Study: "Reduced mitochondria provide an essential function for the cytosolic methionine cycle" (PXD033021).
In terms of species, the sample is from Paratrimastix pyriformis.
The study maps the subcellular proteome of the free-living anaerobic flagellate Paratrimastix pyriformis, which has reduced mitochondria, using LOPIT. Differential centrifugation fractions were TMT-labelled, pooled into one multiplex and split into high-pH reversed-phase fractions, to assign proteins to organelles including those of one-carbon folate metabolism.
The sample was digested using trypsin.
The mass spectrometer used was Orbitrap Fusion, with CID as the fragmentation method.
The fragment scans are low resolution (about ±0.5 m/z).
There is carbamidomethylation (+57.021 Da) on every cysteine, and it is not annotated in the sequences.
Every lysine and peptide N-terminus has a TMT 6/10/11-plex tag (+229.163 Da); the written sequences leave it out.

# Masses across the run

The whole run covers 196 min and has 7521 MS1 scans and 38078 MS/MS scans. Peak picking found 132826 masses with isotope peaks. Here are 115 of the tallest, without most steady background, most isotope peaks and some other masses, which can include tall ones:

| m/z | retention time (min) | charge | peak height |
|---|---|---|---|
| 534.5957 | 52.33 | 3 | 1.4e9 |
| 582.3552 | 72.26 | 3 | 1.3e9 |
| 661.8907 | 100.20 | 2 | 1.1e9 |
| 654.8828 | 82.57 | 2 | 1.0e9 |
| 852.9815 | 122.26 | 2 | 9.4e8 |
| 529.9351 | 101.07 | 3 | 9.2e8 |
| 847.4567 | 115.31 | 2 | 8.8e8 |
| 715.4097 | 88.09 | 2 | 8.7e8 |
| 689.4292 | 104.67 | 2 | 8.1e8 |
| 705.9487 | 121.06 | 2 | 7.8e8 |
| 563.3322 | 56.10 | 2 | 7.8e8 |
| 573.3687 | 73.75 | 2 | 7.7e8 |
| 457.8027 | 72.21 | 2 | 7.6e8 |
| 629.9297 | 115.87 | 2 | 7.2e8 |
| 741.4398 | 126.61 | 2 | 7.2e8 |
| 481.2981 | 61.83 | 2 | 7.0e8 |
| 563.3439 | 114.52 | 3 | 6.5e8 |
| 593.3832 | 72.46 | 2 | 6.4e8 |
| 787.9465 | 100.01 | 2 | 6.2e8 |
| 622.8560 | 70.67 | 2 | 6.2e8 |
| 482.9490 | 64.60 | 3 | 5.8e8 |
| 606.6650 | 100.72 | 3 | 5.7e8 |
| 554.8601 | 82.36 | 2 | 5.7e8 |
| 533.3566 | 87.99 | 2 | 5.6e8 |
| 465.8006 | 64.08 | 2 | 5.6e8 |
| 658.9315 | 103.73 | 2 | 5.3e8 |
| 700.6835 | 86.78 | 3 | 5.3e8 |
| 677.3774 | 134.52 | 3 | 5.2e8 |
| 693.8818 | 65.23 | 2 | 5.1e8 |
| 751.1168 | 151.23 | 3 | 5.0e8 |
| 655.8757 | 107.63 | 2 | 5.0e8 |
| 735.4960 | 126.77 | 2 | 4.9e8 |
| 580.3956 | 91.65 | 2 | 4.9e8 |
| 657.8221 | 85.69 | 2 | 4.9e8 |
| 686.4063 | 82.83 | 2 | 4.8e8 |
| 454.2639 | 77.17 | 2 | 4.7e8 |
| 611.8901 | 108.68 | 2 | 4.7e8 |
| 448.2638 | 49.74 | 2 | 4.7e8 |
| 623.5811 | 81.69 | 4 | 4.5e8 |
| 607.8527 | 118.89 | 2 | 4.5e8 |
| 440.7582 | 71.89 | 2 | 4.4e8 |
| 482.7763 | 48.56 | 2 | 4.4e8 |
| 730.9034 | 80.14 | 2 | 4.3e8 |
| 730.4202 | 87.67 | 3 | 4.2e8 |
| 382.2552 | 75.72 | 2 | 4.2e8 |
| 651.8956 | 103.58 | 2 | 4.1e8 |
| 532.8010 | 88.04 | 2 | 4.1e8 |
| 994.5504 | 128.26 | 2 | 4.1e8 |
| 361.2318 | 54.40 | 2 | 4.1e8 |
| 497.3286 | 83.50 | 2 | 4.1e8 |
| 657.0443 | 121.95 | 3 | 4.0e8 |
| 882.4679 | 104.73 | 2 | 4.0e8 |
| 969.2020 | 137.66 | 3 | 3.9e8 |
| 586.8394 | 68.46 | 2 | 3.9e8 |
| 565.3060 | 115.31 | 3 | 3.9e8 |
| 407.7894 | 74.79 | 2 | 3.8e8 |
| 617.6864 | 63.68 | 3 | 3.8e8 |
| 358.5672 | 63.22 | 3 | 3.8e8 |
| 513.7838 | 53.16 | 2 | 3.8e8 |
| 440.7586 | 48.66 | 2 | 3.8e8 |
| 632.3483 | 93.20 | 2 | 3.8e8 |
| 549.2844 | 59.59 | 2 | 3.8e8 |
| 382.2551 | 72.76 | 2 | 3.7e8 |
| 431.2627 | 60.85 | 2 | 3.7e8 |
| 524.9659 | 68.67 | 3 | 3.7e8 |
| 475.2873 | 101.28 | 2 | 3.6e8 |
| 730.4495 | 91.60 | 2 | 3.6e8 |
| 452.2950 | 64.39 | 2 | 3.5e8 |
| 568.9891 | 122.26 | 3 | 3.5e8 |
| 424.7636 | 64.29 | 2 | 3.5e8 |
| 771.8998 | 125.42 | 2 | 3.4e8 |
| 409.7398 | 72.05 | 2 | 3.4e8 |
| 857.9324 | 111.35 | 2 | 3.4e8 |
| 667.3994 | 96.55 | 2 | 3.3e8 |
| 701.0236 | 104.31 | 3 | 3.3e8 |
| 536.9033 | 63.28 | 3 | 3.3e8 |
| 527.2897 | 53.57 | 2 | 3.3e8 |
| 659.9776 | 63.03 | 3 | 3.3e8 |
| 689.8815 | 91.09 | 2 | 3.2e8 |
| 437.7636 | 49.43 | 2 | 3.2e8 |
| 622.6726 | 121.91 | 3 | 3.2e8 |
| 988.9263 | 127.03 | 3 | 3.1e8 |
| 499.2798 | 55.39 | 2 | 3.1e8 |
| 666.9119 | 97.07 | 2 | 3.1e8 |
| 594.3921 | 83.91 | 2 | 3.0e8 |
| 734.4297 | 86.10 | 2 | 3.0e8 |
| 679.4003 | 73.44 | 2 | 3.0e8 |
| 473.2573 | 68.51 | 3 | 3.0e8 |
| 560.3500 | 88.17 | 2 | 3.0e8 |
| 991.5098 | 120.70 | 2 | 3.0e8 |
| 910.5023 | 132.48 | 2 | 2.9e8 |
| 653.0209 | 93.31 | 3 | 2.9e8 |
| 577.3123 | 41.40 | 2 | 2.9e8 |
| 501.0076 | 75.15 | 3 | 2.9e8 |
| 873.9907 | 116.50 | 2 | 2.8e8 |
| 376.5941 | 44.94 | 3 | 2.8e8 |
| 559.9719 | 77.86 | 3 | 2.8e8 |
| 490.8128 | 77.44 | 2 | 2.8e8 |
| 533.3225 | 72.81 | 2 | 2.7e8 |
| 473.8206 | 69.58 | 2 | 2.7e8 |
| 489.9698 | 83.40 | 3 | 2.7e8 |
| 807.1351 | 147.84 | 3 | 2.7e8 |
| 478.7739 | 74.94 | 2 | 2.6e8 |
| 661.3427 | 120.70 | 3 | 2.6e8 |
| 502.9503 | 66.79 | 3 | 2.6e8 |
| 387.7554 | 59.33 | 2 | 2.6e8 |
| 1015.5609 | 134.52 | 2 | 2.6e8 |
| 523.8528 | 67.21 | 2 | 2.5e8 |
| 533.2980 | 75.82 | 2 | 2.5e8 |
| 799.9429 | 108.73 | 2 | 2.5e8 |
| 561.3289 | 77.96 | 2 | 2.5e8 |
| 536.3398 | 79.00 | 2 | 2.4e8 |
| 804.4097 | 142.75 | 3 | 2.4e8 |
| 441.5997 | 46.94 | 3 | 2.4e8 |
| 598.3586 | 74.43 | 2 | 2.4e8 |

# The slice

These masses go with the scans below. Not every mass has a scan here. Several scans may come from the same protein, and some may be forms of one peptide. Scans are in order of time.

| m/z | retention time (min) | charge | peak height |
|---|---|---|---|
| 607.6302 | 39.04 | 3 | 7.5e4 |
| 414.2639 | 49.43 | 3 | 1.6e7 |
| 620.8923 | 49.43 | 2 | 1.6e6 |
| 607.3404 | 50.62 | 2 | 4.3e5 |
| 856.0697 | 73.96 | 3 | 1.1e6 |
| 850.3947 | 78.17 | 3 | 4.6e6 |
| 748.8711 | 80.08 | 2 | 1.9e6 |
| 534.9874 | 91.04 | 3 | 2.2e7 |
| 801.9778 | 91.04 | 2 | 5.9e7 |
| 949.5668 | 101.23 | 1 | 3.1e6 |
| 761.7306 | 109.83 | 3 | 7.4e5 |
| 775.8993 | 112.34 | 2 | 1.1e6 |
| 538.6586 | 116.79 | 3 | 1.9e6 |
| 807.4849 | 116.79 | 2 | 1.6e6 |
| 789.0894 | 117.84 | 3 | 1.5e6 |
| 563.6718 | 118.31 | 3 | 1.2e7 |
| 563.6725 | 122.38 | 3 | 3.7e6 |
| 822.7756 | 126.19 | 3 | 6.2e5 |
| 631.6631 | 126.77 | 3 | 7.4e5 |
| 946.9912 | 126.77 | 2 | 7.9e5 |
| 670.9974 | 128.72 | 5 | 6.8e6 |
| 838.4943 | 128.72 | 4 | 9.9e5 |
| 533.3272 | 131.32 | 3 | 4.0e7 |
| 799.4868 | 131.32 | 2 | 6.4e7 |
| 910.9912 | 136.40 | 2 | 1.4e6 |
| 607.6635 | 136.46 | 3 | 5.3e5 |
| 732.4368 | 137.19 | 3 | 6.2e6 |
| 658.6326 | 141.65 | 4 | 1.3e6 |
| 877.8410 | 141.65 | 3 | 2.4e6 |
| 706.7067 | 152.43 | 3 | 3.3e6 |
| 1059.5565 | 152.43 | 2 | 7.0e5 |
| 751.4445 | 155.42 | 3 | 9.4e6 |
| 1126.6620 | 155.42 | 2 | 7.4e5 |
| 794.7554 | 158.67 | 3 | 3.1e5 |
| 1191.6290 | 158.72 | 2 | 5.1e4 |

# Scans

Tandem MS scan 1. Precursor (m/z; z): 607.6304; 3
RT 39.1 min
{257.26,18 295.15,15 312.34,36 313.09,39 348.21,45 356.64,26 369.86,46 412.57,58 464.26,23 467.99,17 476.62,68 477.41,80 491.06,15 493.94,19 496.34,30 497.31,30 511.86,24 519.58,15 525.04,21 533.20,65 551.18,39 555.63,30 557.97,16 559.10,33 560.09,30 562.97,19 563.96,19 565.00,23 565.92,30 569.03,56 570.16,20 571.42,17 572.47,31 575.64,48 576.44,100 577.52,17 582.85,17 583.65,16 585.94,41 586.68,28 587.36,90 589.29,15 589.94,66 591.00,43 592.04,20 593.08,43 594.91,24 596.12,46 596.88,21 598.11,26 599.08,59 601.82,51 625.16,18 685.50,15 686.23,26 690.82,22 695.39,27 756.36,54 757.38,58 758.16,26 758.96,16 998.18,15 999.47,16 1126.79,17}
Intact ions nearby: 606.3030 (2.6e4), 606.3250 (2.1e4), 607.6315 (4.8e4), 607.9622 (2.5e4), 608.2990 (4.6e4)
Match: EHQAQELADEEHR
Conf.: 99%
Competing matches: nothing close
Source protein: Uncharacterized protein (PAPYR_6618, A0ABQ8UHY6)
Peak labels: 295.15 y2-NH3, 312.34 y2, 348.21 b4++, 476.62 b6++, 496.34 b2, 533.20 b7++, 569.03 b8++, 599.08 y10++, 601.82 precursor-H2O+++, 685.50 y5, 690.82 b10++, 695.39 b4, 756.36 y6

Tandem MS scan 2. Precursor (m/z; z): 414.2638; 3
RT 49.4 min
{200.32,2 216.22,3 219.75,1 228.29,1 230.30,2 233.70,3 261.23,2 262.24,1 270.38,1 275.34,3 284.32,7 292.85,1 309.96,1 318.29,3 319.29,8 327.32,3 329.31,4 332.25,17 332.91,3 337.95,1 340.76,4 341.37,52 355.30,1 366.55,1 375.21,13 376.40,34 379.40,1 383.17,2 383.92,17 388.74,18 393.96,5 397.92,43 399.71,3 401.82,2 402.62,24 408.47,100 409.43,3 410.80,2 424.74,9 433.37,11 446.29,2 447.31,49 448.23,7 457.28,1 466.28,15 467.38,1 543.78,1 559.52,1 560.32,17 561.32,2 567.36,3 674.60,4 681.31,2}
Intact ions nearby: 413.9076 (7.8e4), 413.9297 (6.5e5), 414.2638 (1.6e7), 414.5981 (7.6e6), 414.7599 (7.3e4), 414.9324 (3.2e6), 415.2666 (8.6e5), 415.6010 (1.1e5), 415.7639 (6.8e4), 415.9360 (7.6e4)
Match: VHTNLAK
Conf.: 98%
Competing matches: nothing close
Source protein: 60S ribosomal protein L4-B (PAPYR_3199, A0ABQ8UQ40)
Peak labels: 233.70 b2++, 284.32 b3++, 329.31 b1, 332.25 b4-H2O++, 341.37 b4++, 376.40 y1, 388.74 y5++ or b5-H2O++, 397.92 b5++, 408.47 precursor-H2O+++, 424.74 b6-NH3++ or b6-H2O++, 433.37 b6++, 447.31 y2, 448.23 y2 isotope, 466.28 b2, 467.38 b2 isotope, 560.32 y3, 561.32 y3 isotope, 567.36 b3, 674.60 y4

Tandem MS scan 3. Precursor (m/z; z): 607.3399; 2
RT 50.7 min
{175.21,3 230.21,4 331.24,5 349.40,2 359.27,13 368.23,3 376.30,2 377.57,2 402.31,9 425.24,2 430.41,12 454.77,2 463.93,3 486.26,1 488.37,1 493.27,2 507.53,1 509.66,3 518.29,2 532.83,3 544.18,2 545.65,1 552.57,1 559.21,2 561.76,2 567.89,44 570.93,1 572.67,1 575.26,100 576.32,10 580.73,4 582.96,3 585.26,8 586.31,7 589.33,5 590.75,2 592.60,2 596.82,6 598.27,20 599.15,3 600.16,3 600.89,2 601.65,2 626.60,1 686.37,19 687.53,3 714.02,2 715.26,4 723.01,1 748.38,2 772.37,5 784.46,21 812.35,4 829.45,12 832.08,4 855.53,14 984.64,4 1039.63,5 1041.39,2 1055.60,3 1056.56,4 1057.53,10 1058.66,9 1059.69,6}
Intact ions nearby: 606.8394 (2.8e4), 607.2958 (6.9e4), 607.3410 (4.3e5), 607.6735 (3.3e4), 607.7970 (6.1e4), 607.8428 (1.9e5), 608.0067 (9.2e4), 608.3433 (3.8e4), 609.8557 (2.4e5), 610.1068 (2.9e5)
Match: EAPSTGGPIR
Conf.: 99%
Competing matches: nothing close
Source protein: Glycylpeptide N-tetradecanoyltransferase (PAPYR_321, A0ABQ8UZ73)
Peak labels: 175.21 y1, 331.24 a1, 359.27 b1, 368.23 y3-NH3, 402.31 a2, 425.24 y4-NH3, 430.41 b2, 598.27 precursor-H2O++, 772.37 b6, 784.46 y8, 829.45 b7, 855.53 y9, 1039.63 b9

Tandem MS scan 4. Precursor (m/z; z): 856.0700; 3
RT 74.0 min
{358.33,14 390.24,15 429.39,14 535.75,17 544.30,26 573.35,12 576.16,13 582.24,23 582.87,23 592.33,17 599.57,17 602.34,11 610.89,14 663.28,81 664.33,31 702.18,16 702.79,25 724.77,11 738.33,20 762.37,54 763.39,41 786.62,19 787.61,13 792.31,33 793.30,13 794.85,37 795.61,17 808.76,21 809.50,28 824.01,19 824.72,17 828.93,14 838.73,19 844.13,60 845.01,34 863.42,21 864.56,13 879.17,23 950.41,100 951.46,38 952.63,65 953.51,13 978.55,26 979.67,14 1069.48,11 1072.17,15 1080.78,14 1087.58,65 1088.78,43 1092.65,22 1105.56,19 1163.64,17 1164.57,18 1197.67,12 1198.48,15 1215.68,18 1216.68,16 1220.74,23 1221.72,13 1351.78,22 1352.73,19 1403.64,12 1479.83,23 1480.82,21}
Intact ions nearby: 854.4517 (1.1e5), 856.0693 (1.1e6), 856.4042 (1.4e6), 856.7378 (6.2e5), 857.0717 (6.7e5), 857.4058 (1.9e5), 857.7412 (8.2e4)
Match: QAYAVSENAGMQHSAESWGTGR
Conf.: 99%
Competing matches: nothing close
Source protein: 60S ribosomal protein L4-B (PAPYR_3199, A0ABQ8UQ40)
Peak labels: 358.33 b1, 390.24 y4, 429.39 b2, 544.30 y10++, 576.16 y5, 592.33 b3, 663.28 y6, 664.33 y6 isotope, 702.79 y13++, 738.33 y14++, 762.37 b5, 792.31 y7, 793.30 y7 isotope, 794.85 y15++, 863.42 y8, 864.56 y8 isotope, 879.17 b15-H2O++, 950.41 y9, 951.46 y9 isotope, 952.63 y18++ or b16++, 978.55 b7, 979.67 b7 isotope, 1069.48 y20++ or y10-H2O, 1087.58 y10, 1092.65 b8, 1163.64 b9, 1215.68 y11, 1216.68 y11 isotope, 1220.74 b10, 1221.72 b10 isotope, 1351.78 b11, 1352.73 b11 isotope, 1403.64 y13, 1479.83 b12, 1480.82 b12 isotope

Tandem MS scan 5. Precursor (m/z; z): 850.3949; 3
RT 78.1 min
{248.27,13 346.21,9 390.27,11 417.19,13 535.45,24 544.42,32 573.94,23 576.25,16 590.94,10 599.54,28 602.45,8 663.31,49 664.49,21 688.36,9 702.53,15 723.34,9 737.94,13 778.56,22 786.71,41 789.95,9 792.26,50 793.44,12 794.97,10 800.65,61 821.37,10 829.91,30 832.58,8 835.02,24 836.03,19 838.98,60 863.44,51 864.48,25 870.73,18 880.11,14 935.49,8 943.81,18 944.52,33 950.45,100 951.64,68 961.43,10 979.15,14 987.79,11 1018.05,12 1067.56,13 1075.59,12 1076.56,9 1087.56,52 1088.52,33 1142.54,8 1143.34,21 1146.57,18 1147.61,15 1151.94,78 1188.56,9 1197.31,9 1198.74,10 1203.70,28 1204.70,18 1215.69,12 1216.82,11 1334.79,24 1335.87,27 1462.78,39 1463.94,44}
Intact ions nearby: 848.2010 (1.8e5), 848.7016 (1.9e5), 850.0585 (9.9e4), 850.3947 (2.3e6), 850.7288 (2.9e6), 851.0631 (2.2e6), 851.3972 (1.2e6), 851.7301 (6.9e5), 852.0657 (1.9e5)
Match: Q[Ammonia-loss]AYAVSENAGMQHSAESWGTGR
Conf.: 40%
Competing matches: QAYAVSEN[Ammonia-loss]AGMQHSAESWGTGR, 10%; another sequence or form, 50%
Same sequence; the site is what is uncertain.
Source protein: 60S ribosomal protein L4-B (PAPYR_3199, A0ABQ8UQ40), if the peptide is right
Peak labels (first sequence): 390.27 y4, 544.42 y10++, 576.25 y5, 599.54 y11-H2O++, 602.45 y17+++ or b10++, 663.31 y6, 664.49 y6 isotope, 702.53 y13++, 737.94 y14++, 792.26 y7, 793.44 y7 isotope, 794.97 y15++, 800.65 b13++, 832.58 b6, 835.02 b14-H2O++, 863.44 y8, 864.48 y8 isotope, 950.45 y9, 951.64 y9 isotope, 961.43 b7, 987.79 b17++ or y19++, 1075.59 b8, 1076.56 b8 isotope, 1087.56 y10, 1088.52 y10 isotope, 1146.57 b9, 1147.61 b9 isotope, 1203.70 b10, 1204.70 b10 isotope, 1215.69 y11, 1334.79 b11, 1462.78 b12, 1463.94 b12 isotope

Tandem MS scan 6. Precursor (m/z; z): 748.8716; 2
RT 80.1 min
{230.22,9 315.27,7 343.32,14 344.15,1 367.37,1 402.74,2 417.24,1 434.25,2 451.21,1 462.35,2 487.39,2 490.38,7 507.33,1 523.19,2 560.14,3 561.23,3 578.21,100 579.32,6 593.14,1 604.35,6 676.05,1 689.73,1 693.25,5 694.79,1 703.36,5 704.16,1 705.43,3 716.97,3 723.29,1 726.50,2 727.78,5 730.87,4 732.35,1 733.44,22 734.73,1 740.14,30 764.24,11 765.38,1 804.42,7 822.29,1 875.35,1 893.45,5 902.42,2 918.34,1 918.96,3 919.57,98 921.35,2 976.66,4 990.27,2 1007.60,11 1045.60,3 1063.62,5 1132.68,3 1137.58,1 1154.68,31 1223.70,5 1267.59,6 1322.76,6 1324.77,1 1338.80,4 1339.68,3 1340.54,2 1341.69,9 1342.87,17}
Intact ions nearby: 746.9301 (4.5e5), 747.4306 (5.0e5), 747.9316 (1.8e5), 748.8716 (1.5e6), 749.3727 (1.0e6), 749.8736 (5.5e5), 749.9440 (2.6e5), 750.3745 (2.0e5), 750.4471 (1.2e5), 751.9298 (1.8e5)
Match: IFNEADGSCVR
Conf.: 99%
Competing matches: nothing close
Source protein: 60S ribosomal protein L4-B (PAPYR_3199, A0ABQ8UQ40)
Peak labels: 315.27 a1, 343.32 b1, 490.38 b2, 578.21 y5, 579.32 y5 isotope, 604.35 b3, 693.25 y6, 705.43 a4, 733.44 b4, 740.14 precursor-H2O++, 764.24 y7, 765.38 y7 isotope, 804.42 b5, 893.45 y8, 919.57 b6, 976.66 b7, 1007.60 y9, 1045.60 b8-H2O, 1063.62 b8, 1154.68 y10, 1223.70 b9, 1322.76 b10

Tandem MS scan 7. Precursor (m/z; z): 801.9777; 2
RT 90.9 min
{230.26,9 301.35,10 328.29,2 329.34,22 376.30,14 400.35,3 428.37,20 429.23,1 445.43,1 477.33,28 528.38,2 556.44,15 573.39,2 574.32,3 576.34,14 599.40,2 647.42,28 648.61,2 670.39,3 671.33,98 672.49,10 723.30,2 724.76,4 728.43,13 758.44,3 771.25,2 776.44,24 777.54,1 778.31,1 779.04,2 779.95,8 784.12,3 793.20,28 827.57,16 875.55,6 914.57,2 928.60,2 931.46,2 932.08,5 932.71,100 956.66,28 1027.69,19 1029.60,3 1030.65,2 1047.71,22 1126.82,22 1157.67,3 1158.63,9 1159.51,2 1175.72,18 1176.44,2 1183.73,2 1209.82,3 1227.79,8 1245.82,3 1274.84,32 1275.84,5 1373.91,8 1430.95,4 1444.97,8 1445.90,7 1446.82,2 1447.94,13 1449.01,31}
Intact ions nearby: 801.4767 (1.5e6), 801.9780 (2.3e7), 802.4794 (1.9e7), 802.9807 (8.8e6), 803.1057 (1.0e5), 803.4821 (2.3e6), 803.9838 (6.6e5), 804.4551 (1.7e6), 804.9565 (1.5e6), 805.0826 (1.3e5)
Match: VVQDGVEAVTK
Conf.: 99%
Competing matches: nothing close
Source protein: 60S ribosomal protein L4-B (PAPYR_3199, A0ABQ8UQ40)
Peak labels: 301.35 a1, 329.34 b1, 376.30 y1, 400.35 a2, 428.37 b2, 429.23 b2 isotope, 477.33 y2, 528.38 a3, 556.44 b3, 576.34 y3, 647.42 y4, 648.61 y4 isotope, 671.33 b4, 672.49 b4 isotope, 728.43 b5, 758.44 y5-H2O, 776.44 y5, 777.54 y5 isotope, 793.20 precursor-H2O++, 827.57 b6, 875.55 y6, 932.71 y7, 956.66 b7, 1027.69 b8, 1029.60 y8-H2O, 1047.71 y8, 1126.82 b9, 1157.67 y9-H2O, 1158.63 y9-NH3, 1159.51 y9-NH3 isotope, 1175.72 y9, 1209.82 b10-H2O, 1227.79 b10, 1274.84 y10, 1275.84 y10 isotope

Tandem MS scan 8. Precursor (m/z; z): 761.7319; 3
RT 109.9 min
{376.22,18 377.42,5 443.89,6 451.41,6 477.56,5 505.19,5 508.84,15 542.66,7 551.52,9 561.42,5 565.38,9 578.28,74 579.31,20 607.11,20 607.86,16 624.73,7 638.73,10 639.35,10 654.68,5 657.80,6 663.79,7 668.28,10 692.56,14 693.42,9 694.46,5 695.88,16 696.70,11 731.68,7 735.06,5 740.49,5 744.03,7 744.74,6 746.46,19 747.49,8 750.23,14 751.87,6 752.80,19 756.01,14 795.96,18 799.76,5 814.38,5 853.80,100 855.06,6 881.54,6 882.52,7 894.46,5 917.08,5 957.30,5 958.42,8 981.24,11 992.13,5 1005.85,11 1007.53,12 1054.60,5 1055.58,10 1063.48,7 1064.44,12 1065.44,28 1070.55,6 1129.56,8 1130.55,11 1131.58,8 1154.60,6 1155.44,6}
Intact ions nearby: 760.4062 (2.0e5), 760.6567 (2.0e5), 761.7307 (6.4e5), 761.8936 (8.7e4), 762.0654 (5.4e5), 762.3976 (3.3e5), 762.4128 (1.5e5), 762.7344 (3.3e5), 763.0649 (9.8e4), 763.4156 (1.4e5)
Relative to scan 6, the neutral mass is about 786.45 Da heavier. Shared peaks include scan 6's y5, y9 and y10. Shifted by that mass: scan 6's b1 to 1129.56 (b8 here).
Match: AYRPLVSIFNEADGSCVR
Conf.: 99%
Competing matches: nothing close
Source protein: 60S ribosomal protein L4-B (PAPYR_3199, A0ABQ8UQ40)
Peak labels: 508.84 b7++, 565.38 b8++, 578.28 y5, 579.31 y5 isotope, 638.73 b9++, 695.88 b10++, 756.01 precursor-H2O+++, 795.96 b12++, 853.80 b13++, 992.13 y17++, 1005.85 b16++, 1007.53 y9, 1129.56 b8, 1154.60 y10

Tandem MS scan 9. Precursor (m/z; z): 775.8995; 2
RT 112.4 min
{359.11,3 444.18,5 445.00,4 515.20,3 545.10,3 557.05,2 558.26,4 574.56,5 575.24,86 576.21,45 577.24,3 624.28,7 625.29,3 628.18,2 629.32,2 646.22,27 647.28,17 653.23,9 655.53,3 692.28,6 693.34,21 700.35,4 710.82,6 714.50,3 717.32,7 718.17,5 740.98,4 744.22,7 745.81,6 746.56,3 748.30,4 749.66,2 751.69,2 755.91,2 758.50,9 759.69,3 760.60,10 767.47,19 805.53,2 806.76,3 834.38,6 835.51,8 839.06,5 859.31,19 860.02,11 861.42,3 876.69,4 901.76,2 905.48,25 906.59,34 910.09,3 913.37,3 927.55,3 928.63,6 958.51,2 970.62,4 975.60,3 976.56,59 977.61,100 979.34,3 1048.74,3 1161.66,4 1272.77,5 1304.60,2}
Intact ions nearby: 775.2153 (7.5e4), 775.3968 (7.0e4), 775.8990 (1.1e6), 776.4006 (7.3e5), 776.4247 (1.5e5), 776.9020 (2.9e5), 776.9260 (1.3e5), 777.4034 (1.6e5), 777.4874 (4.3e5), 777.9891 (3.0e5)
Match: YGSSPLAAPSGSDL
Conf.: 90%
Competing matches: nothing close
Source protein: SH3 domain-containing protein (PAPYR_3065, A0ABQ8UNQ7)
Peak labels: 575.24 y6, 624.28 b4, 625.29 b4 isotope, 628.18 y7-H2O, 646.22 y7, 693.34 a5, 717.32 y8, 834.38 b6, 905.48 b7, 927.55 y10, 958.51 b8-H2O, 976.56 b8, 1304.60 b12

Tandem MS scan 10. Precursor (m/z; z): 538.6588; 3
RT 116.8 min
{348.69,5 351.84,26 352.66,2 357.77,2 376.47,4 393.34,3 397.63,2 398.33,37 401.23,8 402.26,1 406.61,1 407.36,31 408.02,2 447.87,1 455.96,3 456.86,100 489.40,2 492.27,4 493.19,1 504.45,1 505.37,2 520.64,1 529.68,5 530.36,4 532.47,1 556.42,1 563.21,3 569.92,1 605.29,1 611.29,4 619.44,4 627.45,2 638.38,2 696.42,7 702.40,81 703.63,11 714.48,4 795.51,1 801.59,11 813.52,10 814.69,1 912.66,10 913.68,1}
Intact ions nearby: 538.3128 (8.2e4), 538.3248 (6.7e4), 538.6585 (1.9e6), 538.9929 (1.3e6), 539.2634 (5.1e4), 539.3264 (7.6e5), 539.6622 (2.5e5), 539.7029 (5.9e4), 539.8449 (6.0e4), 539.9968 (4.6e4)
Match: ALAAASVVPLVM[Oxidation]AR
Conf.: 99%
Competing matches: nothing close
Source protein: 60S ribosomal protein L4-B (PAPYR_3199, A0ABQ8UQ40)
Peak labels: 351.84 y6++, 393.34 y3, 398.33 b7-H2O++, 401.23 y7++, 407.36 b7++, 456.86 b8++, 492.27 y4, 493.19 y4 isotope, 696.42 b6-H2O, 702.40 y6, 714.48 b6, 801.59 y7, 813.52 b7, 814.69 b7 isotope, 912.66 b8, 913.68 b8 isotope

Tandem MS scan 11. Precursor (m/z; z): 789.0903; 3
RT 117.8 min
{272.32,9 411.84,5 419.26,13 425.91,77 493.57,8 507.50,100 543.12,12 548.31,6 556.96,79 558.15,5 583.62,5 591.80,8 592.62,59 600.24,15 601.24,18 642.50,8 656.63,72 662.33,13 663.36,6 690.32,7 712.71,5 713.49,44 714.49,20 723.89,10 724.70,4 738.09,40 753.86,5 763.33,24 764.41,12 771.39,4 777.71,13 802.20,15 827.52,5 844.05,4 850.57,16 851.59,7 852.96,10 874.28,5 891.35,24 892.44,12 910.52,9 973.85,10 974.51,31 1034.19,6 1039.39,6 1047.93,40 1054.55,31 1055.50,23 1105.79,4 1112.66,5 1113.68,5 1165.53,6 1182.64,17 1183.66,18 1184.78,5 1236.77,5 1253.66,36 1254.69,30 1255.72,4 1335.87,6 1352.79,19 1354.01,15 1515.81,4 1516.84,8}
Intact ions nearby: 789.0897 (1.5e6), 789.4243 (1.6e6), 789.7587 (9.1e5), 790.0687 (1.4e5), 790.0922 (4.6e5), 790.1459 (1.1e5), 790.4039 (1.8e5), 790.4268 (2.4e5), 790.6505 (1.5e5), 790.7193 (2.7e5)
Match: GLTVLHYVAQYQTNEFPR
Conf.: 99%
Competing matches: nothing close
Source protein: Nucleolar protein 10 (PAPYR_9278, A0ABQ8UDI8)
Peak labels: 272.32 y2, 419.26 y3, 425.91 b6++, 507.50 b7++, 548.31 y4, 556.96 b8++, 591.80 y9++, 592.62 b9++, 600.24 b4, 656.63 b10++, 662.33 y5, 663.36 y5 isotope, 713.49 b5, 714.49 b5 isotope, 738.09 b11++, 763.33 y6, 764.41 y6 isotope, 802.20 b12++, 850.57 b6, 851.59 b6 isotope, 852.96 b13++, 891.35 y7, 892.44 y7 isotope, 973.85 b15++, 1047.93 b16++, 1054.55 y8, 1055.50 y8 isotope, 1112.66 b8, 1182.64 y9, 1183.66 b9, 1184.78 b9 isotope, 1253.66 y10, 1254.69 y10 isotope, 1352.79 y11, 1515.81 y12

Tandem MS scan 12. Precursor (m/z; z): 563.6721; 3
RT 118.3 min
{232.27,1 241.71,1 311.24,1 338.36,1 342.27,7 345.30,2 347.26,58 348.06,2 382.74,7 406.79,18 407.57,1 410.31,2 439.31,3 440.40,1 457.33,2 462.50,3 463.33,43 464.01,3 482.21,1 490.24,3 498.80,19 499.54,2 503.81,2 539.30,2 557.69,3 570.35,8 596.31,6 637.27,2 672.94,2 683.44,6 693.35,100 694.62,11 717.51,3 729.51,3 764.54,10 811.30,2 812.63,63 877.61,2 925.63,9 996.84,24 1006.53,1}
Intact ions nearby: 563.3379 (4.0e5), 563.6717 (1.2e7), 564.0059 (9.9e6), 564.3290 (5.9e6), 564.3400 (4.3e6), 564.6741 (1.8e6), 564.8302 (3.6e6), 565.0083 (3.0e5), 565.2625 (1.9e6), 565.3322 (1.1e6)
Match: LNLLQ[Deamidated]LAPGGHLGR
Conf.: 99%
Competing matches: nothing close
Source protein: 60S ribosomal protein L4-B (PAPYR_3199, A0ABQ8UQ40)
Peak labels: 342.27 b4++, 347.26 y7++, 382.74 y8++, 406.79 b5++, 457.33 b2, 463.33 b6++, 498.80 b7++, 503.81 y10++, 539.30 y5, 557.69 precursor-H2O+++, 570.35 b3, 596.31 y6, 683.44 b4, 693.35 y7, 729.51 b12++, 764.54 y8, 812.63 b5, 877.61 y9, 925.63 b6, 1006.53 y10

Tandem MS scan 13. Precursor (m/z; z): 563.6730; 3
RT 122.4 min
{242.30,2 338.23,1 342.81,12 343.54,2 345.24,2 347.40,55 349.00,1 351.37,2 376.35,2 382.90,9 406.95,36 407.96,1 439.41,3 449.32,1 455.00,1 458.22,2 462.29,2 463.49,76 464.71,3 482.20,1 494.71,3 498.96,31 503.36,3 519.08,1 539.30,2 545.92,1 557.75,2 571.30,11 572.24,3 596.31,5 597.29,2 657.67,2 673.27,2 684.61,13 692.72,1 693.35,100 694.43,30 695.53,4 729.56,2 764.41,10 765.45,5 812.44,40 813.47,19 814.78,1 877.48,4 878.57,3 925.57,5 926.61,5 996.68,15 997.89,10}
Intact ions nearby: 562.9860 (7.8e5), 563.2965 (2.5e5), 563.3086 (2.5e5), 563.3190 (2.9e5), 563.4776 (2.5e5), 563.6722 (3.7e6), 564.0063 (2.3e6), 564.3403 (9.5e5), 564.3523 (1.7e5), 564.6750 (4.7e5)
The same precursor as scan 12, but 4 min later. A modification may sit on another residue here, which would move the fragments between the two sites. The peaks in common include scan 12's b12++, y6, y7, y7++, y8, y8++, y9 and y10++.
Match: LN[Deamidated]LLQLAPGGHLGR
Conf.: 95%
Competing matches: nothing close
Source protein: 60S ribosomal protein L4-B (PAPYR_3199, A0ABQ8UQ40)
Peak labels: 342.81 b4++, 347.40 y7++, 382.90 y8++, 406.95 b5++, 439.41 y9++, 458.22 b2, 463.49 b6++, 498.96 b7++, 503.36 y10++, 557.75 precursor-H2O+++, 571.30 b3, 572.24 b3 isotope, 596.31 y6, 597.29 y6 isotope, 684.61 b4, 693.35 y7, 694.43 y7 isotope, 729.56 b12++, 764.41 y8, 765.45 y8 isotope, 812.44 b5, 813.47 b5 isotope, 877.48 y9, 878.57 y9 isotope, 925.57 b6, 996.68 b7

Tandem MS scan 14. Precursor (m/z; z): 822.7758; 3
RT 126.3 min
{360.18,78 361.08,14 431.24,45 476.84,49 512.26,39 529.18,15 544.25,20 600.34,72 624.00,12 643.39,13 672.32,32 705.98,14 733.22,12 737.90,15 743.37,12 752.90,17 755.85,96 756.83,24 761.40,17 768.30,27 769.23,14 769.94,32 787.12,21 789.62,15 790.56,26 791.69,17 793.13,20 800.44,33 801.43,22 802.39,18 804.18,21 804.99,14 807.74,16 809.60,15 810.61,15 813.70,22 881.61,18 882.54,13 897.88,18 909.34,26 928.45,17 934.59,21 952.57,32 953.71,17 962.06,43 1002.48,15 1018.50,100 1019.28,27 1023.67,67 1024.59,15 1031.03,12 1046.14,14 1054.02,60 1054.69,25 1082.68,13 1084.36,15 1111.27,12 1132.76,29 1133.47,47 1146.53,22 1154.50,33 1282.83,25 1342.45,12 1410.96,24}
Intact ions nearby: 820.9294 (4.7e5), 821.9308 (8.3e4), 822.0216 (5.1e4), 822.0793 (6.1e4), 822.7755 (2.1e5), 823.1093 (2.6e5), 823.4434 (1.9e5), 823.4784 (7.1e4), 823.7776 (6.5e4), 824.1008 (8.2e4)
Match: ADLAPALAAMQQQQQQLAGGAR
Conf.: 99%
Competing matches: nothing close
Source protein: Phospholipase D Z (PAPYR_10215, A0ABQ8UC61)
Peak labels: 360.18 y4, 361.08 y4 isotope, 431.24 y5, 544.25 y6, 600.34 b4, 672.32 y7, 705.98 b12++, 768.30 b6, 769.23 b6 isotope, 769.94 b13++, 800.44 y8, 801.43 y8 isotope, 881.61 b7, 882.54 b7 isotope, 897.88 b15++, 928.45 y9, 952.57 b8, 953.71 b8 isotope, 962.06 b16++, 1018.50 b17++, 1023.67 b9, 1024.59 b9 isotope, 1054.02 b18++, 1082.68 b19++, 1111.27 b20++, 1146.53 b21++, 1154.50 b10, 1282.83 b11

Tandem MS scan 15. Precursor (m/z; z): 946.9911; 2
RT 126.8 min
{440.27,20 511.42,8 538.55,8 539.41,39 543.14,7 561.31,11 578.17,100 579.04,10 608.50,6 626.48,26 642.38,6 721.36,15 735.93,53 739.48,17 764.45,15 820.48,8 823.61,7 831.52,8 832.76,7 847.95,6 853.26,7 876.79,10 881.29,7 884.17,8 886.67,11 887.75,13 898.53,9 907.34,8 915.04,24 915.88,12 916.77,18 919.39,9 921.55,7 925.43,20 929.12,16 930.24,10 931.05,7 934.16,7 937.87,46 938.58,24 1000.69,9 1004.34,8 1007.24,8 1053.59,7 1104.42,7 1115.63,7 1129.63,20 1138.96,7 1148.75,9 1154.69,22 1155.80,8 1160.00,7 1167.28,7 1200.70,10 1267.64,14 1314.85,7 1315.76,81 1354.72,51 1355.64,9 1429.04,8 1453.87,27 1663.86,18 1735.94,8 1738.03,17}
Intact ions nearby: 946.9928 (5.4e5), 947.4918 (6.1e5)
Compared with scan 8, this peptide measures about 390.21 Da lighter. The peaks in common include that scan's y9 and y10. Shifted by that mass: scan 8's b8 to 739.48 (b5 here).
Match: PLVSIFNEADGSCVR
Conf.: 99%
Competing matches: nothing close
Source protein: 60S ribosomal protein L4-B (PAPYR_3199, A0ABQ8UQ40)
Peak labels: 440.27 b2, 511.42 a3, 539.41 b3, 561.31 y5-NH3, 578.17 y5 or y10++, 608.50 b4-H2O, 626.48 b4, 721.36 b5-H2O, 739.48 b5, 764.45 y7, 886.67 b6, 937.87 precursor-H2O++, 1000.69 b7, 1007.24 y9, 1129.63 b8, 1154.69 y10, 1155.80 y10 isotope, 1200.70 b9, 1267.64 y11, 1315.76 b10, 1354.72 y12, 1355.64 y12 isotope, 1453.87 y13

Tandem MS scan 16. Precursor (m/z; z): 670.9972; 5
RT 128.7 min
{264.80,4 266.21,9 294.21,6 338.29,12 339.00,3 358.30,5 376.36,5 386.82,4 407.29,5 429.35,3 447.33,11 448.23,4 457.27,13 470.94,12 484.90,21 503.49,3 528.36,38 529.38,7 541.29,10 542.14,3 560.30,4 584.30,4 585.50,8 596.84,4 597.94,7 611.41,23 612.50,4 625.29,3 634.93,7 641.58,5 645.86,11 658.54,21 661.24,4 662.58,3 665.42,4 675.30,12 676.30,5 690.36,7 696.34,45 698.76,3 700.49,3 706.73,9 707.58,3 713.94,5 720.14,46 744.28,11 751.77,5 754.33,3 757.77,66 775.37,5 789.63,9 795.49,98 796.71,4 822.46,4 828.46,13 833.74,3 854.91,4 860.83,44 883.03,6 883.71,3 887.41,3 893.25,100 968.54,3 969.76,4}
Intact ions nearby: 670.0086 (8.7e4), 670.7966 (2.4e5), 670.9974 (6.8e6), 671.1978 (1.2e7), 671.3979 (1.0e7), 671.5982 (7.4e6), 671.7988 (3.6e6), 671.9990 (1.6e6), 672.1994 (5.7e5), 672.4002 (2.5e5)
Against scan 2, this peptide measures about 2110.18 Da heavier. The peaks in common include that scan's y1, y2 and y3.
Match: QVAM[Oxidation]PPVLLAPIRPDIVHFVHTNLAK
Conf.: 99%
Competing matches: nothing close
Source protein: 60S ribosomal protein L4-B (PAPYR_3199, A0ABQ8UQ40)
Peak labels: 376.36 y1, 447.33 y2, 448.23 y2 isotope, 457.27 b2, 484.90 b7++, 528.36 b3, 529.38 b3 isotope, 541.29 b8++, 560.30 y3, 675.30 b4, 676.30 b4 isotope, 696.34 y16+++, 720.14 y17+++, 757.77 y18+++, 795.49 y19+++, 828.46 y20+++, 860.83 y13++ or y21+++, 893.25 y22+++ or b22+++, 968.54 b7

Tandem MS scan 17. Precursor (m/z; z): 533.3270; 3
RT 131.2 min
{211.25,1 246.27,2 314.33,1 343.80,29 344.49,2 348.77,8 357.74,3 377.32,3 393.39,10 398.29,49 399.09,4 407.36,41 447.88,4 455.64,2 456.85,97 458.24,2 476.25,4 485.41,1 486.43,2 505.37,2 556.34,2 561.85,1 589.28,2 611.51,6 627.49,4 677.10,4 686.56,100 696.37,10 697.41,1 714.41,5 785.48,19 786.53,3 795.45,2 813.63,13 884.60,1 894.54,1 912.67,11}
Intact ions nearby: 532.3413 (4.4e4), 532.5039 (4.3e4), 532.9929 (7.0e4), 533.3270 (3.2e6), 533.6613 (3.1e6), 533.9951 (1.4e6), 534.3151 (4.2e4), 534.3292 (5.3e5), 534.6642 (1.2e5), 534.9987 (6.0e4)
Relative to scan 10, the neutral mass is about 16.00 Da lighter. The peaks in common include that scan's b6, b7, b7++, b8 and b8++. Shifted by that mass, divided by the ion's charge: that scan's y3 to 377.32, y4 to 476.25, y6 to 686.56, y6++ to 343.80, y7 to 785.48.
Match: ALAAASVVPLVMAR
Conf.: 99%
Competing matches: nothing close
Source protein: 60S ribosomal protein L4-B (PAPYR_3199, A0ABQ8UQ40)
Peak labels: 343.80 y6++, 377.32 y3, 393.39 y7++, 398.29 b7-H2O++, 407.36 b7++, 447.88 b8-H2O++, 456.85 b8++, 476.25 y4, 611.51 b11++, 627.49 b5, 677.10 b12++, 686.56 y6, 696.37 b6-H2O, 697.41 b6-H2O isotope, 714.41 b6, 785.48 y7, 786.53 y7 isotope, 813.63 b7, 884.60 y8, 912.67 b8

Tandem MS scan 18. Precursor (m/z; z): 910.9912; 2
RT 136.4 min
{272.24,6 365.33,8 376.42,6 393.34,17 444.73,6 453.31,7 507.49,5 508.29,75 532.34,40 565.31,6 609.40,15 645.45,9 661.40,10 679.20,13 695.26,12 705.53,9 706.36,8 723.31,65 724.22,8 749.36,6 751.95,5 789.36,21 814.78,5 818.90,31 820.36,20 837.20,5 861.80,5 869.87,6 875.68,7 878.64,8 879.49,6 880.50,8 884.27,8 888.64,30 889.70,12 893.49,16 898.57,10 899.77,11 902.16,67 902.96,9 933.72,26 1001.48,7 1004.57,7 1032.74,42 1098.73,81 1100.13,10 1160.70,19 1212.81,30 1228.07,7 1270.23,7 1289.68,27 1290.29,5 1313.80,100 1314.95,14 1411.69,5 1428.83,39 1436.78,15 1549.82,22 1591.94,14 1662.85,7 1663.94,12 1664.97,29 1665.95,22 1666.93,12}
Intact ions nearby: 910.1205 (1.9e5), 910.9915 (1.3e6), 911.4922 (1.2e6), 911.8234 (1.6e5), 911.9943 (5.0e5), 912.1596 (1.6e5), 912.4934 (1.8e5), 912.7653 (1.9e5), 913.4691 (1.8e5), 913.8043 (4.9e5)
Match: YDTNPIVQEFLPR
Conf.: 99%
Competing matches: nothing close
Source protein: Nucleolar protein 10 (PAPYR_9278, A0ABQ8UDI8)
Peak labels: 272.24 y2, 365.33 a1, 393.34 b1, 444.73 y7++, 508.29 b2, 532.34 y4, 609.40 b3, 661.40 y5, 695.26 a4, 705.53 b4-H2O, 723.31 b4, 724.22 b4 isotope, 789.36 y6, 820.36 b5, 888.64 y7, 889.70 y7 isotope, 902.16 precursor-H2O++, 933.72 b6, 1001.48 y8, 1004.57 a7, 1032.74 b7, 1098.73 y9, 1160.70 b8, 1212.81 y10, 1289.68 b9, 1313.80 y11, 1314.95 y11 isotope, 1411.69 y12-NH3, 1428.83 y12, 1436.78 b10, 1549.82 b11

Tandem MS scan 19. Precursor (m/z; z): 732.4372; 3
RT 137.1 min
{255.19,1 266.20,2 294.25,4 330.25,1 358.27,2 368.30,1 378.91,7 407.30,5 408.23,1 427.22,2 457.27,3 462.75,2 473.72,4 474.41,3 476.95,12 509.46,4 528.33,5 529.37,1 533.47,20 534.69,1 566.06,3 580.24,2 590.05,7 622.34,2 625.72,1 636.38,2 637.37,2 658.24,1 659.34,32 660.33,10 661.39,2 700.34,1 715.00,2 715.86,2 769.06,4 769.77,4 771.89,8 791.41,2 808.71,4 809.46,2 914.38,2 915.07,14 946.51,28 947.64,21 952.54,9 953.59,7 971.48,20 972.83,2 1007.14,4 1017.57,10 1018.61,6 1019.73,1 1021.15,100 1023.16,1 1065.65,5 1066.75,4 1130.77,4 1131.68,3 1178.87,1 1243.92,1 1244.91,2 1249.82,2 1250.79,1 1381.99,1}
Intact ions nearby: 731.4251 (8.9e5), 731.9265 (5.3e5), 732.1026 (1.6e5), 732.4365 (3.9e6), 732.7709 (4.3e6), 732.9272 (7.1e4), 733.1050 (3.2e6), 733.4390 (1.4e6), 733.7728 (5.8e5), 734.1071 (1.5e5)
Match: QVAMPPVLLAPIRPDIVH
Conf.: 99%
Competing matches: nothing close
Source protein: 60S ribosomal protein L4-B (PAPYR_3199, A0ABQ8UQ40)
Peak labels: 358.27 b1, 427.22 b6++, 457.27 b2, 473.72 y8++, 476.95 b7++, 509.46 y9++, 528.33 b3, 529.37 b3 isotope, 533.47 b8++, 566.06 y10++, 590.05 b9++, 659.34 b4, 660.33 b4 isotope, 769.06 y14++, 808.71 b13++, 946.51 y8, 947.64 y8 isotope, 952.54 b7, 953.59 b7 isotope, 971.48 b16++, 1017.57 y9, 1018.61 y9 isotope, 1065.65 b8, 1066.75 b8 isotope, 1130.77 y10, 1131.68 y10 isotope

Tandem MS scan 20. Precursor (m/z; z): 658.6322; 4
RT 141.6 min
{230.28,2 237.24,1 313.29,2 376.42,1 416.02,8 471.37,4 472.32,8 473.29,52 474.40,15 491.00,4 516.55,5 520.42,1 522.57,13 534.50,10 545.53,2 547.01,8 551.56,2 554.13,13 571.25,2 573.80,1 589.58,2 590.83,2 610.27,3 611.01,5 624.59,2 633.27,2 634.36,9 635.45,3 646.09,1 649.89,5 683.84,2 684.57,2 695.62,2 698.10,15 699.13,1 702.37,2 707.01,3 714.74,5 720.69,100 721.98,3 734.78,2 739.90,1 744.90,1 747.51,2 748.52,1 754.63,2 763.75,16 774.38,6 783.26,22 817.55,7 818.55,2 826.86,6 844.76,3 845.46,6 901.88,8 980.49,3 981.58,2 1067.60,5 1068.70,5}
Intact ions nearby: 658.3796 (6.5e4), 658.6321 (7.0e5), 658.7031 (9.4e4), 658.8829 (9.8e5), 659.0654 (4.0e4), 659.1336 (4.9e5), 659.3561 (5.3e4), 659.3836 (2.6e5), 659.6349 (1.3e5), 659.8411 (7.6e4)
Match: IEVMDYSPTFLYLKPK
Conf.: 99%
Competing matches: nothing close
Source protein: Phospholipase D Z (PAPYR_10215, A0ABQ8UC61)
Peak labels: 416.02 y3++, 472.32 b2, 473.29 y2, 474.40 y2 isotope, 522.57 y9+++, 534.50 b7++, 551.56 y10+++, 554.13 y5++, 571.25 b3, 698.10 b10-H2O++, 707.01 b10++, 720.69 y14+++ or b14+++, 734.78 y8++, 763.75 b11++, 783.26 y9++, 817.55 b5, 818.55 b5 isotope, 826.86 y10++, 901.88 b13++, 980.49 b6, 981.58 b6 isotope, 1067.60 b7

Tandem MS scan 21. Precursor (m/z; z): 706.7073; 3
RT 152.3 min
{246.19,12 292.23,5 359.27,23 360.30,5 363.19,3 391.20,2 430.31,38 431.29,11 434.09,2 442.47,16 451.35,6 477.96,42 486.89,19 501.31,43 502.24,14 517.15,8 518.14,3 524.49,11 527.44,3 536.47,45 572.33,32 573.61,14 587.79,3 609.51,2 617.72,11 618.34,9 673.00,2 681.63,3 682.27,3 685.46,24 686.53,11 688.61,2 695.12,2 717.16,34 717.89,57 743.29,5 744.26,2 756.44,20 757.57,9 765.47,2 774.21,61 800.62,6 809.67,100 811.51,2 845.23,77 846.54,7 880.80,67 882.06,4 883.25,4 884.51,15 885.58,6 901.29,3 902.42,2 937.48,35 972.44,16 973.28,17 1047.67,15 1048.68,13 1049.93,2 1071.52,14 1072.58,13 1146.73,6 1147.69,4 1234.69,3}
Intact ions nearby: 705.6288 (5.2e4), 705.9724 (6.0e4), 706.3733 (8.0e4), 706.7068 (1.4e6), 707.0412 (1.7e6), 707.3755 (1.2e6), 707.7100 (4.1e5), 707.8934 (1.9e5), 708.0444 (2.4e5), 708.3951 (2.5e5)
Match: DGDPEGTAVYQALAAALAR
Conf.: 99%
Competing matches: nothing close
Source protein: Phospholipase D Z (PAPYR_10215, A0ABQ8UC61)
Peak labels: 246.19 y2, 359.27 y3, 360.30 y3 isotope, 430.31 y4, 431.29 y4 isotope, 486.89 b8++, 501.31 y5, 502.24 y5 isotope, 517.15 b3, 518.14 b3 isotope, 524.49 y10++, 527.44 b9-H2O++, 536.47 b9++, 572.33 y6, 573.61 y11++, 617.72 b10++, 682.27 b11++, 685.46 y7, 686.53 y7 isotope, 717.16 b12++, 743.29 b5, 744.26 b5 isotope, 756.44 y8, 757.57 y8 isotope, 774.21 b13++, 800.62 b14-H2O++, 809.67 b14++, 845.23 b15++, 880.80 b16++, 884.51 y9, 885.58 y9 isotope, 901.29 b7, 902.42 b7 isotope, 972.44 b8, 1047.67 y10, 1071.52 b9, 1146.73 y11, 1147.69 y11 isotope, 1234.69 b10

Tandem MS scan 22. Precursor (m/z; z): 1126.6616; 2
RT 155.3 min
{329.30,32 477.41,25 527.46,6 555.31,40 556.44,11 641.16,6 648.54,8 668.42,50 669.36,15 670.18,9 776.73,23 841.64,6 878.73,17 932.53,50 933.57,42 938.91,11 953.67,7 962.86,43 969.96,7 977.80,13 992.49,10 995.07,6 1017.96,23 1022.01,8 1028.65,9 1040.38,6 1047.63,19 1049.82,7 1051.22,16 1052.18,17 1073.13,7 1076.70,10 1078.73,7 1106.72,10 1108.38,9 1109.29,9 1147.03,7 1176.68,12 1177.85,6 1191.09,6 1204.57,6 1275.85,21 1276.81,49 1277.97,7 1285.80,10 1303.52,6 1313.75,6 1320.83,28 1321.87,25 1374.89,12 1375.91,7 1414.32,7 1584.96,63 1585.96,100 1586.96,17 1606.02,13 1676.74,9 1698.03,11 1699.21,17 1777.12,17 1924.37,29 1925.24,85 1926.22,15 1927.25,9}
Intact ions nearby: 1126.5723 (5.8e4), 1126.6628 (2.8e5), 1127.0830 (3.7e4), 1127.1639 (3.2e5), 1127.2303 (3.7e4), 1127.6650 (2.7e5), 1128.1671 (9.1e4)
Against scan 7, the neutral mass is about 649.37 Da heavier. Recurring here: scan 7's b1, y2, y5, y7 and y8. Moved by the same mass: that scan's b4 to 1320.83 (b10 here), b7 to 1606.02 (b13 here), b8 to 1676.74 (b14 here), y10 to 1924.37 (y16 here).
Match: VPEIPLVVQ[Deamidated]DGVEAVTK
Conf.: 98%
Competing matches: nothing close
Source protein: 60S ribosomal protein L4-B (PAPYR_3199, A0ABQ8UQ40)
Peak labels: 329.30 b1, 477.41 y2, 527.46 a3, 555.31 b3, 556.44 b3 isotope, 668.42 b4, 669.36 b4 isotope, 776.73 y5, 878.73 b6, 932.53 y7, 953.67 y16-H2O++, 962.86 y16++, 977.80 b7, 1047.63 y8, 1076.70 b8, 1176.68 y9, 1275.85 y10, 1320.83 b10, 1321.87 b10 isotope, 1374.89 y11, 1375.91 y11 isotope, 1584.96 y13, 1606.02 b13, 1676.74 b14, 1698.03 y14, 1924.37 y16

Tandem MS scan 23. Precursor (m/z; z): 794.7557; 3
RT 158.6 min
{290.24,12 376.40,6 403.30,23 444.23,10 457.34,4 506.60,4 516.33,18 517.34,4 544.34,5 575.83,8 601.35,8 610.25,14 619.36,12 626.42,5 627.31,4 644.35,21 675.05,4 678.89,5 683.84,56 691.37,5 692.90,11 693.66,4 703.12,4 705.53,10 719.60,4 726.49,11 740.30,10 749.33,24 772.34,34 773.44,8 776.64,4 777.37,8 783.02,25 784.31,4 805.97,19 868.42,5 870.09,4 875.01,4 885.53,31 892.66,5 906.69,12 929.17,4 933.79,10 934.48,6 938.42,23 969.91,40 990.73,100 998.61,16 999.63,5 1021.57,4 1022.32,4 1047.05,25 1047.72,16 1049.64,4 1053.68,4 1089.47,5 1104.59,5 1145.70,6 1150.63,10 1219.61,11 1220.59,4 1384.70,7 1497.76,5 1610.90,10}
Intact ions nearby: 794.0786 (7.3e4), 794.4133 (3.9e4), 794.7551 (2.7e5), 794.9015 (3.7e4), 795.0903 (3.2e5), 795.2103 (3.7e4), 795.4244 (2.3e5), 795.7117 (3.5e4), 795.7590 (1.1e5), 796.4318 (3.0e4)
Match: AGVSFNTDESFLIQQLIDR
Conf.: 99%
Competing matches: nothing close
Source protein: Phospholipase D Z (PAPYR_10215, A0ABQ8UC61)
Peak labels: 290.24 y2, 403.30 y3, 457.34 b3, 516.33 y4, 517.34 y4 isotope, 544.34 b4, 575.83 b9++, 610.25 b10-H2O++, 619.36 b10++, 626.42 y5-H2O, 644.35 y5, 683.84 b11-H2O++, 691.37 b5, 692.90 b11++, 740.30 b12-H2O++, 749.33 b12++, 772.34 y6, 773.44 y6 isotope, 777.37 a6, 805.97 b13++, 868.42 y7-NH3, 870.09 b14++, 885.53 y7, 906.69 b7, 933.79 b15++, 990.73 b16++, 998.61 y8, 999.63 y8 isotope, 1021.57 b8, 1047.05 b17++, 1104.59 b18++, 1145.70 y9, 1150.63 b9, 1219.61 b10-H2O, 1384.70 b11, 1497.76 b12, 1610.90 b13

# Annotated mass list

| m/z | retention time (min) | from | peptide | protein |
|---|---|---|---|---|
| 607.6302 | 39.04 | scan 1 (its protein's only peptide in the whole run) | EHQAQELADEEHR | Uncharacterized protein (A0ABQ8UHY6) (rests on one peptide) |
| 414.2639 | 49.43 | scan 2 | VHTNLAK | 60S ribosomal protein L4-B (A0ABQ8UQ40) |
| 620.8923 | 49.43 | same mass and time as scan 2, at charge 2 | VHTNLAK | 60S ribosomal protein L4-B (A0ABQ8UQ40) |
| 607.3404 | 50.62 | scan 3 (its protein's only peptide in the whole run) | EAPSTGGPIR | Glycylpeptide N-tetradecanoyltransferase (A0ABQ8UZ73) (rests on one peptide) |
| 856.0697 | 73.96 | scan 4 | QAYAVSENAGMQHSAESWGTGR | 60S ribosomal protein L4-B (A0ABQ8UQ40) |
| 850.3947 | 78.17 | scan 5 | Q[Ammonia-loss]AYAVSENAGMQHSAESWGTGR (only a guess) | 60S ribosomal protein L4-B (A0ABQ8UQ40), if the peptide is right |
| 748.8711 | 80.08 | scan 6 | IFNEADGSCVR | 60S ribosomal protein L4-B (A0ABQ8UQ40) |
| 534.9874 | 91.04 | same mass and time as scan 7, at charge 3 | VVQDGVEAVTK | 60S ribosomal protein L4-B (A0ABQ8UQ40) |
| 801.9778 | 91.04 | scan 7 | VVQDGVEAVTK | 60S ribosomal protein L4-B (A0ABQ8UQ40) |
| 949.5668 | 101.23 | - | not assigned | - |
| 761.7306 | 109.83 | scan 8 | AYRPLVSIFNEADGSCVR | 60S ribosomal protein L4-B (A0ABQ8UQ40) |
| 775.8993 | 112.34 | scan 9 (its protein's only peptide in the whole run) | YGSSPLAAPSGSDL | SH3 domain-containing protein (A0ABQ8UNQ7) (rests on one peptide) |
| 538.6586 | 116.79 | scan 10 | ALAAASVVPLVM[Oxidation]AR | 60S ribosomal protein L4-B (A0ABQ8UQ40) |
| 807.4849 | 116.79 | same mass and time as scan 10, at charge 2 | ALAAASVVPLVM[Oxidation]AR | 60S ribosomal protein L4-B (A0ABQ8UQ40) |
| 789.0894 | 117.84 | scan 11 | GLTVLHYVAQYQTNEFPR | Nucleolar protein 10 (A0ABQ8UDI8) |
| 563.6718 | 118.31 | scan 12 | LNLLQ[Deamidated]LAPGGHLGR | 60S ribosomal protein L4-B (A0ABQ8UQ40) |
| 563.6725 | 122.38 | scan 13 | LN[Deamidated]LLQLAPGGHLGR | 60S ribosomal protein L4-B (A0ABQ8UQ40) |
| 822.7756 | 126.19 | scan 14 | ADLAPALAAMQQQQQQLAGGAR | Phospholipase D Z (A0ABQ8UC61) |
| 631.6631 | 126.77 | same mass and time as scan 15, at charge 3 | PLVSIFNEADGSCVR | 60S ribosomal protein L4-B (A0ABQ8UQ40) |
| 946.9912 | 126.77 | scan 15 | PLVSIFNEADGSCVR | 60S ribosomal protein L4-B (A0ABQ8UQ40) |
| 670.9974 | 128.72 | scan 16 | QVAM[Oxidation]PPVLLAPIRPDIVHFVHTNLAK | 60S ribosomal protein L4-B (A0ABQ8UQ40) |
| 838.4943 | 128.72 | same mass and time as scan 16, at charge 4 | QVAM[Oxidation]PPVLLAPIRPDIVHFVHTNLAK | 60S ribosomal protein L4-B (A0ABQ8UQ40) |
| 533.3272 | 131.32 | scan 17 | ALAAASVVPLVMAR | 60S ribosomal protein L4-B (A0ABQ8UQ40) |
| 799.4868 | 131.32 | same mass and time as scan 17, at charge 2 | ALAAASVVPLVMAR | 60S ribosomal protein L4-B (A0ABQ8UQ40) |
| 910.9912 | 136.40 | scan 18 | YDTNPIVQEFLPR | Nucleolar protein 10 (A0ABQ8UDI8) |
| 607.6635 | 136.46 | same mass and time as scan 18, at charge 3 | YDTNPIVQEFLPR | Nucleolar protein 10 (A0ABQ8UDI8) |
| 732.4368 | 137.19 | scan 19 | QVAMPPVLLAPIRPDIVH | 60S ribosomal protein L4-B (A0ABQ8UQ40) |
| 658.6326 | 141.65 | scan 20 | IEVMDYSPTFLYLKPK | Phospholipase D Z (A0ABQ8UC61) |
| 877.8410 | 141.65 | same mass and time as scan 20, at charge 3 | IEVMDYSPTFLYLKPK | Phospholipase D Z (A0ABQ8UC61) |
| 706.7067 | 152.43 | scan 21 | DGDPEGTAVYQALAAALAR | Phospholipase D Z (A0ABQ8UC61) |
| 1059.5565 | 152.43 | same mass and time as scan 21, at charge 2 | DGDPEGTAVYQALAAALAR | Phospholipase D Z (A0ABQ8UC61) |
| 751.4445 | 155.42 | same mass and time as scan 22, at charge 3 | VPEIPLVVQ[Deamidated]DGVEAVTK | 60S ribosomal protein L4-B (A0ABQ8UQ40) |
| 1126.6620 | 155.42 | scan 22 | VPEIPLVVQ[Deamidated]DGVEAVTK | 60S ribosomal protein L4-B (A0ABQ8UQ40) |
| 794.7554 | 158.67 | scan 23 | AGVSFNTDESFLIQQLIDR | Phospholipase D Z (A0ABQ8UC61) |
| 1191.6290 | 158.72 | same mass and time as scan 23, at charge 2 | AGVSFNTDESFLIQQLIDR | Phospholipase D Z (A0ABQ8UC61) |

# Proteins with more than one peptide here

- Scans 2, 4, 6, 7, 8, 10, 12, 13, 15, 16, 17, 19 and 22: 11 peptides of 60S ribosomal protein L4-B (PAPYR_3199, A0ABQ8UQ40). These scans cover residues 589-632, 636-657, 713-726, 733-749 and 821-834 of its 936 residues. Scan 5 may belong here too.
- Scans 11 and 18: 2 peptides of Nucleolar protein 10 (PAPYR_9278, A0ABQ8UDI8). These scans cover residues 1029-1041 and 1124-1141 of its 1216 residues.
- Scans 14, 20, 21 and 23: 4 peptides of Phospholipase D Z (PAPYR_10215, A0ABQ8UC61). These scans cover residues 303-324, 526-544, 719-734 and 830-848 of its 2165 residues.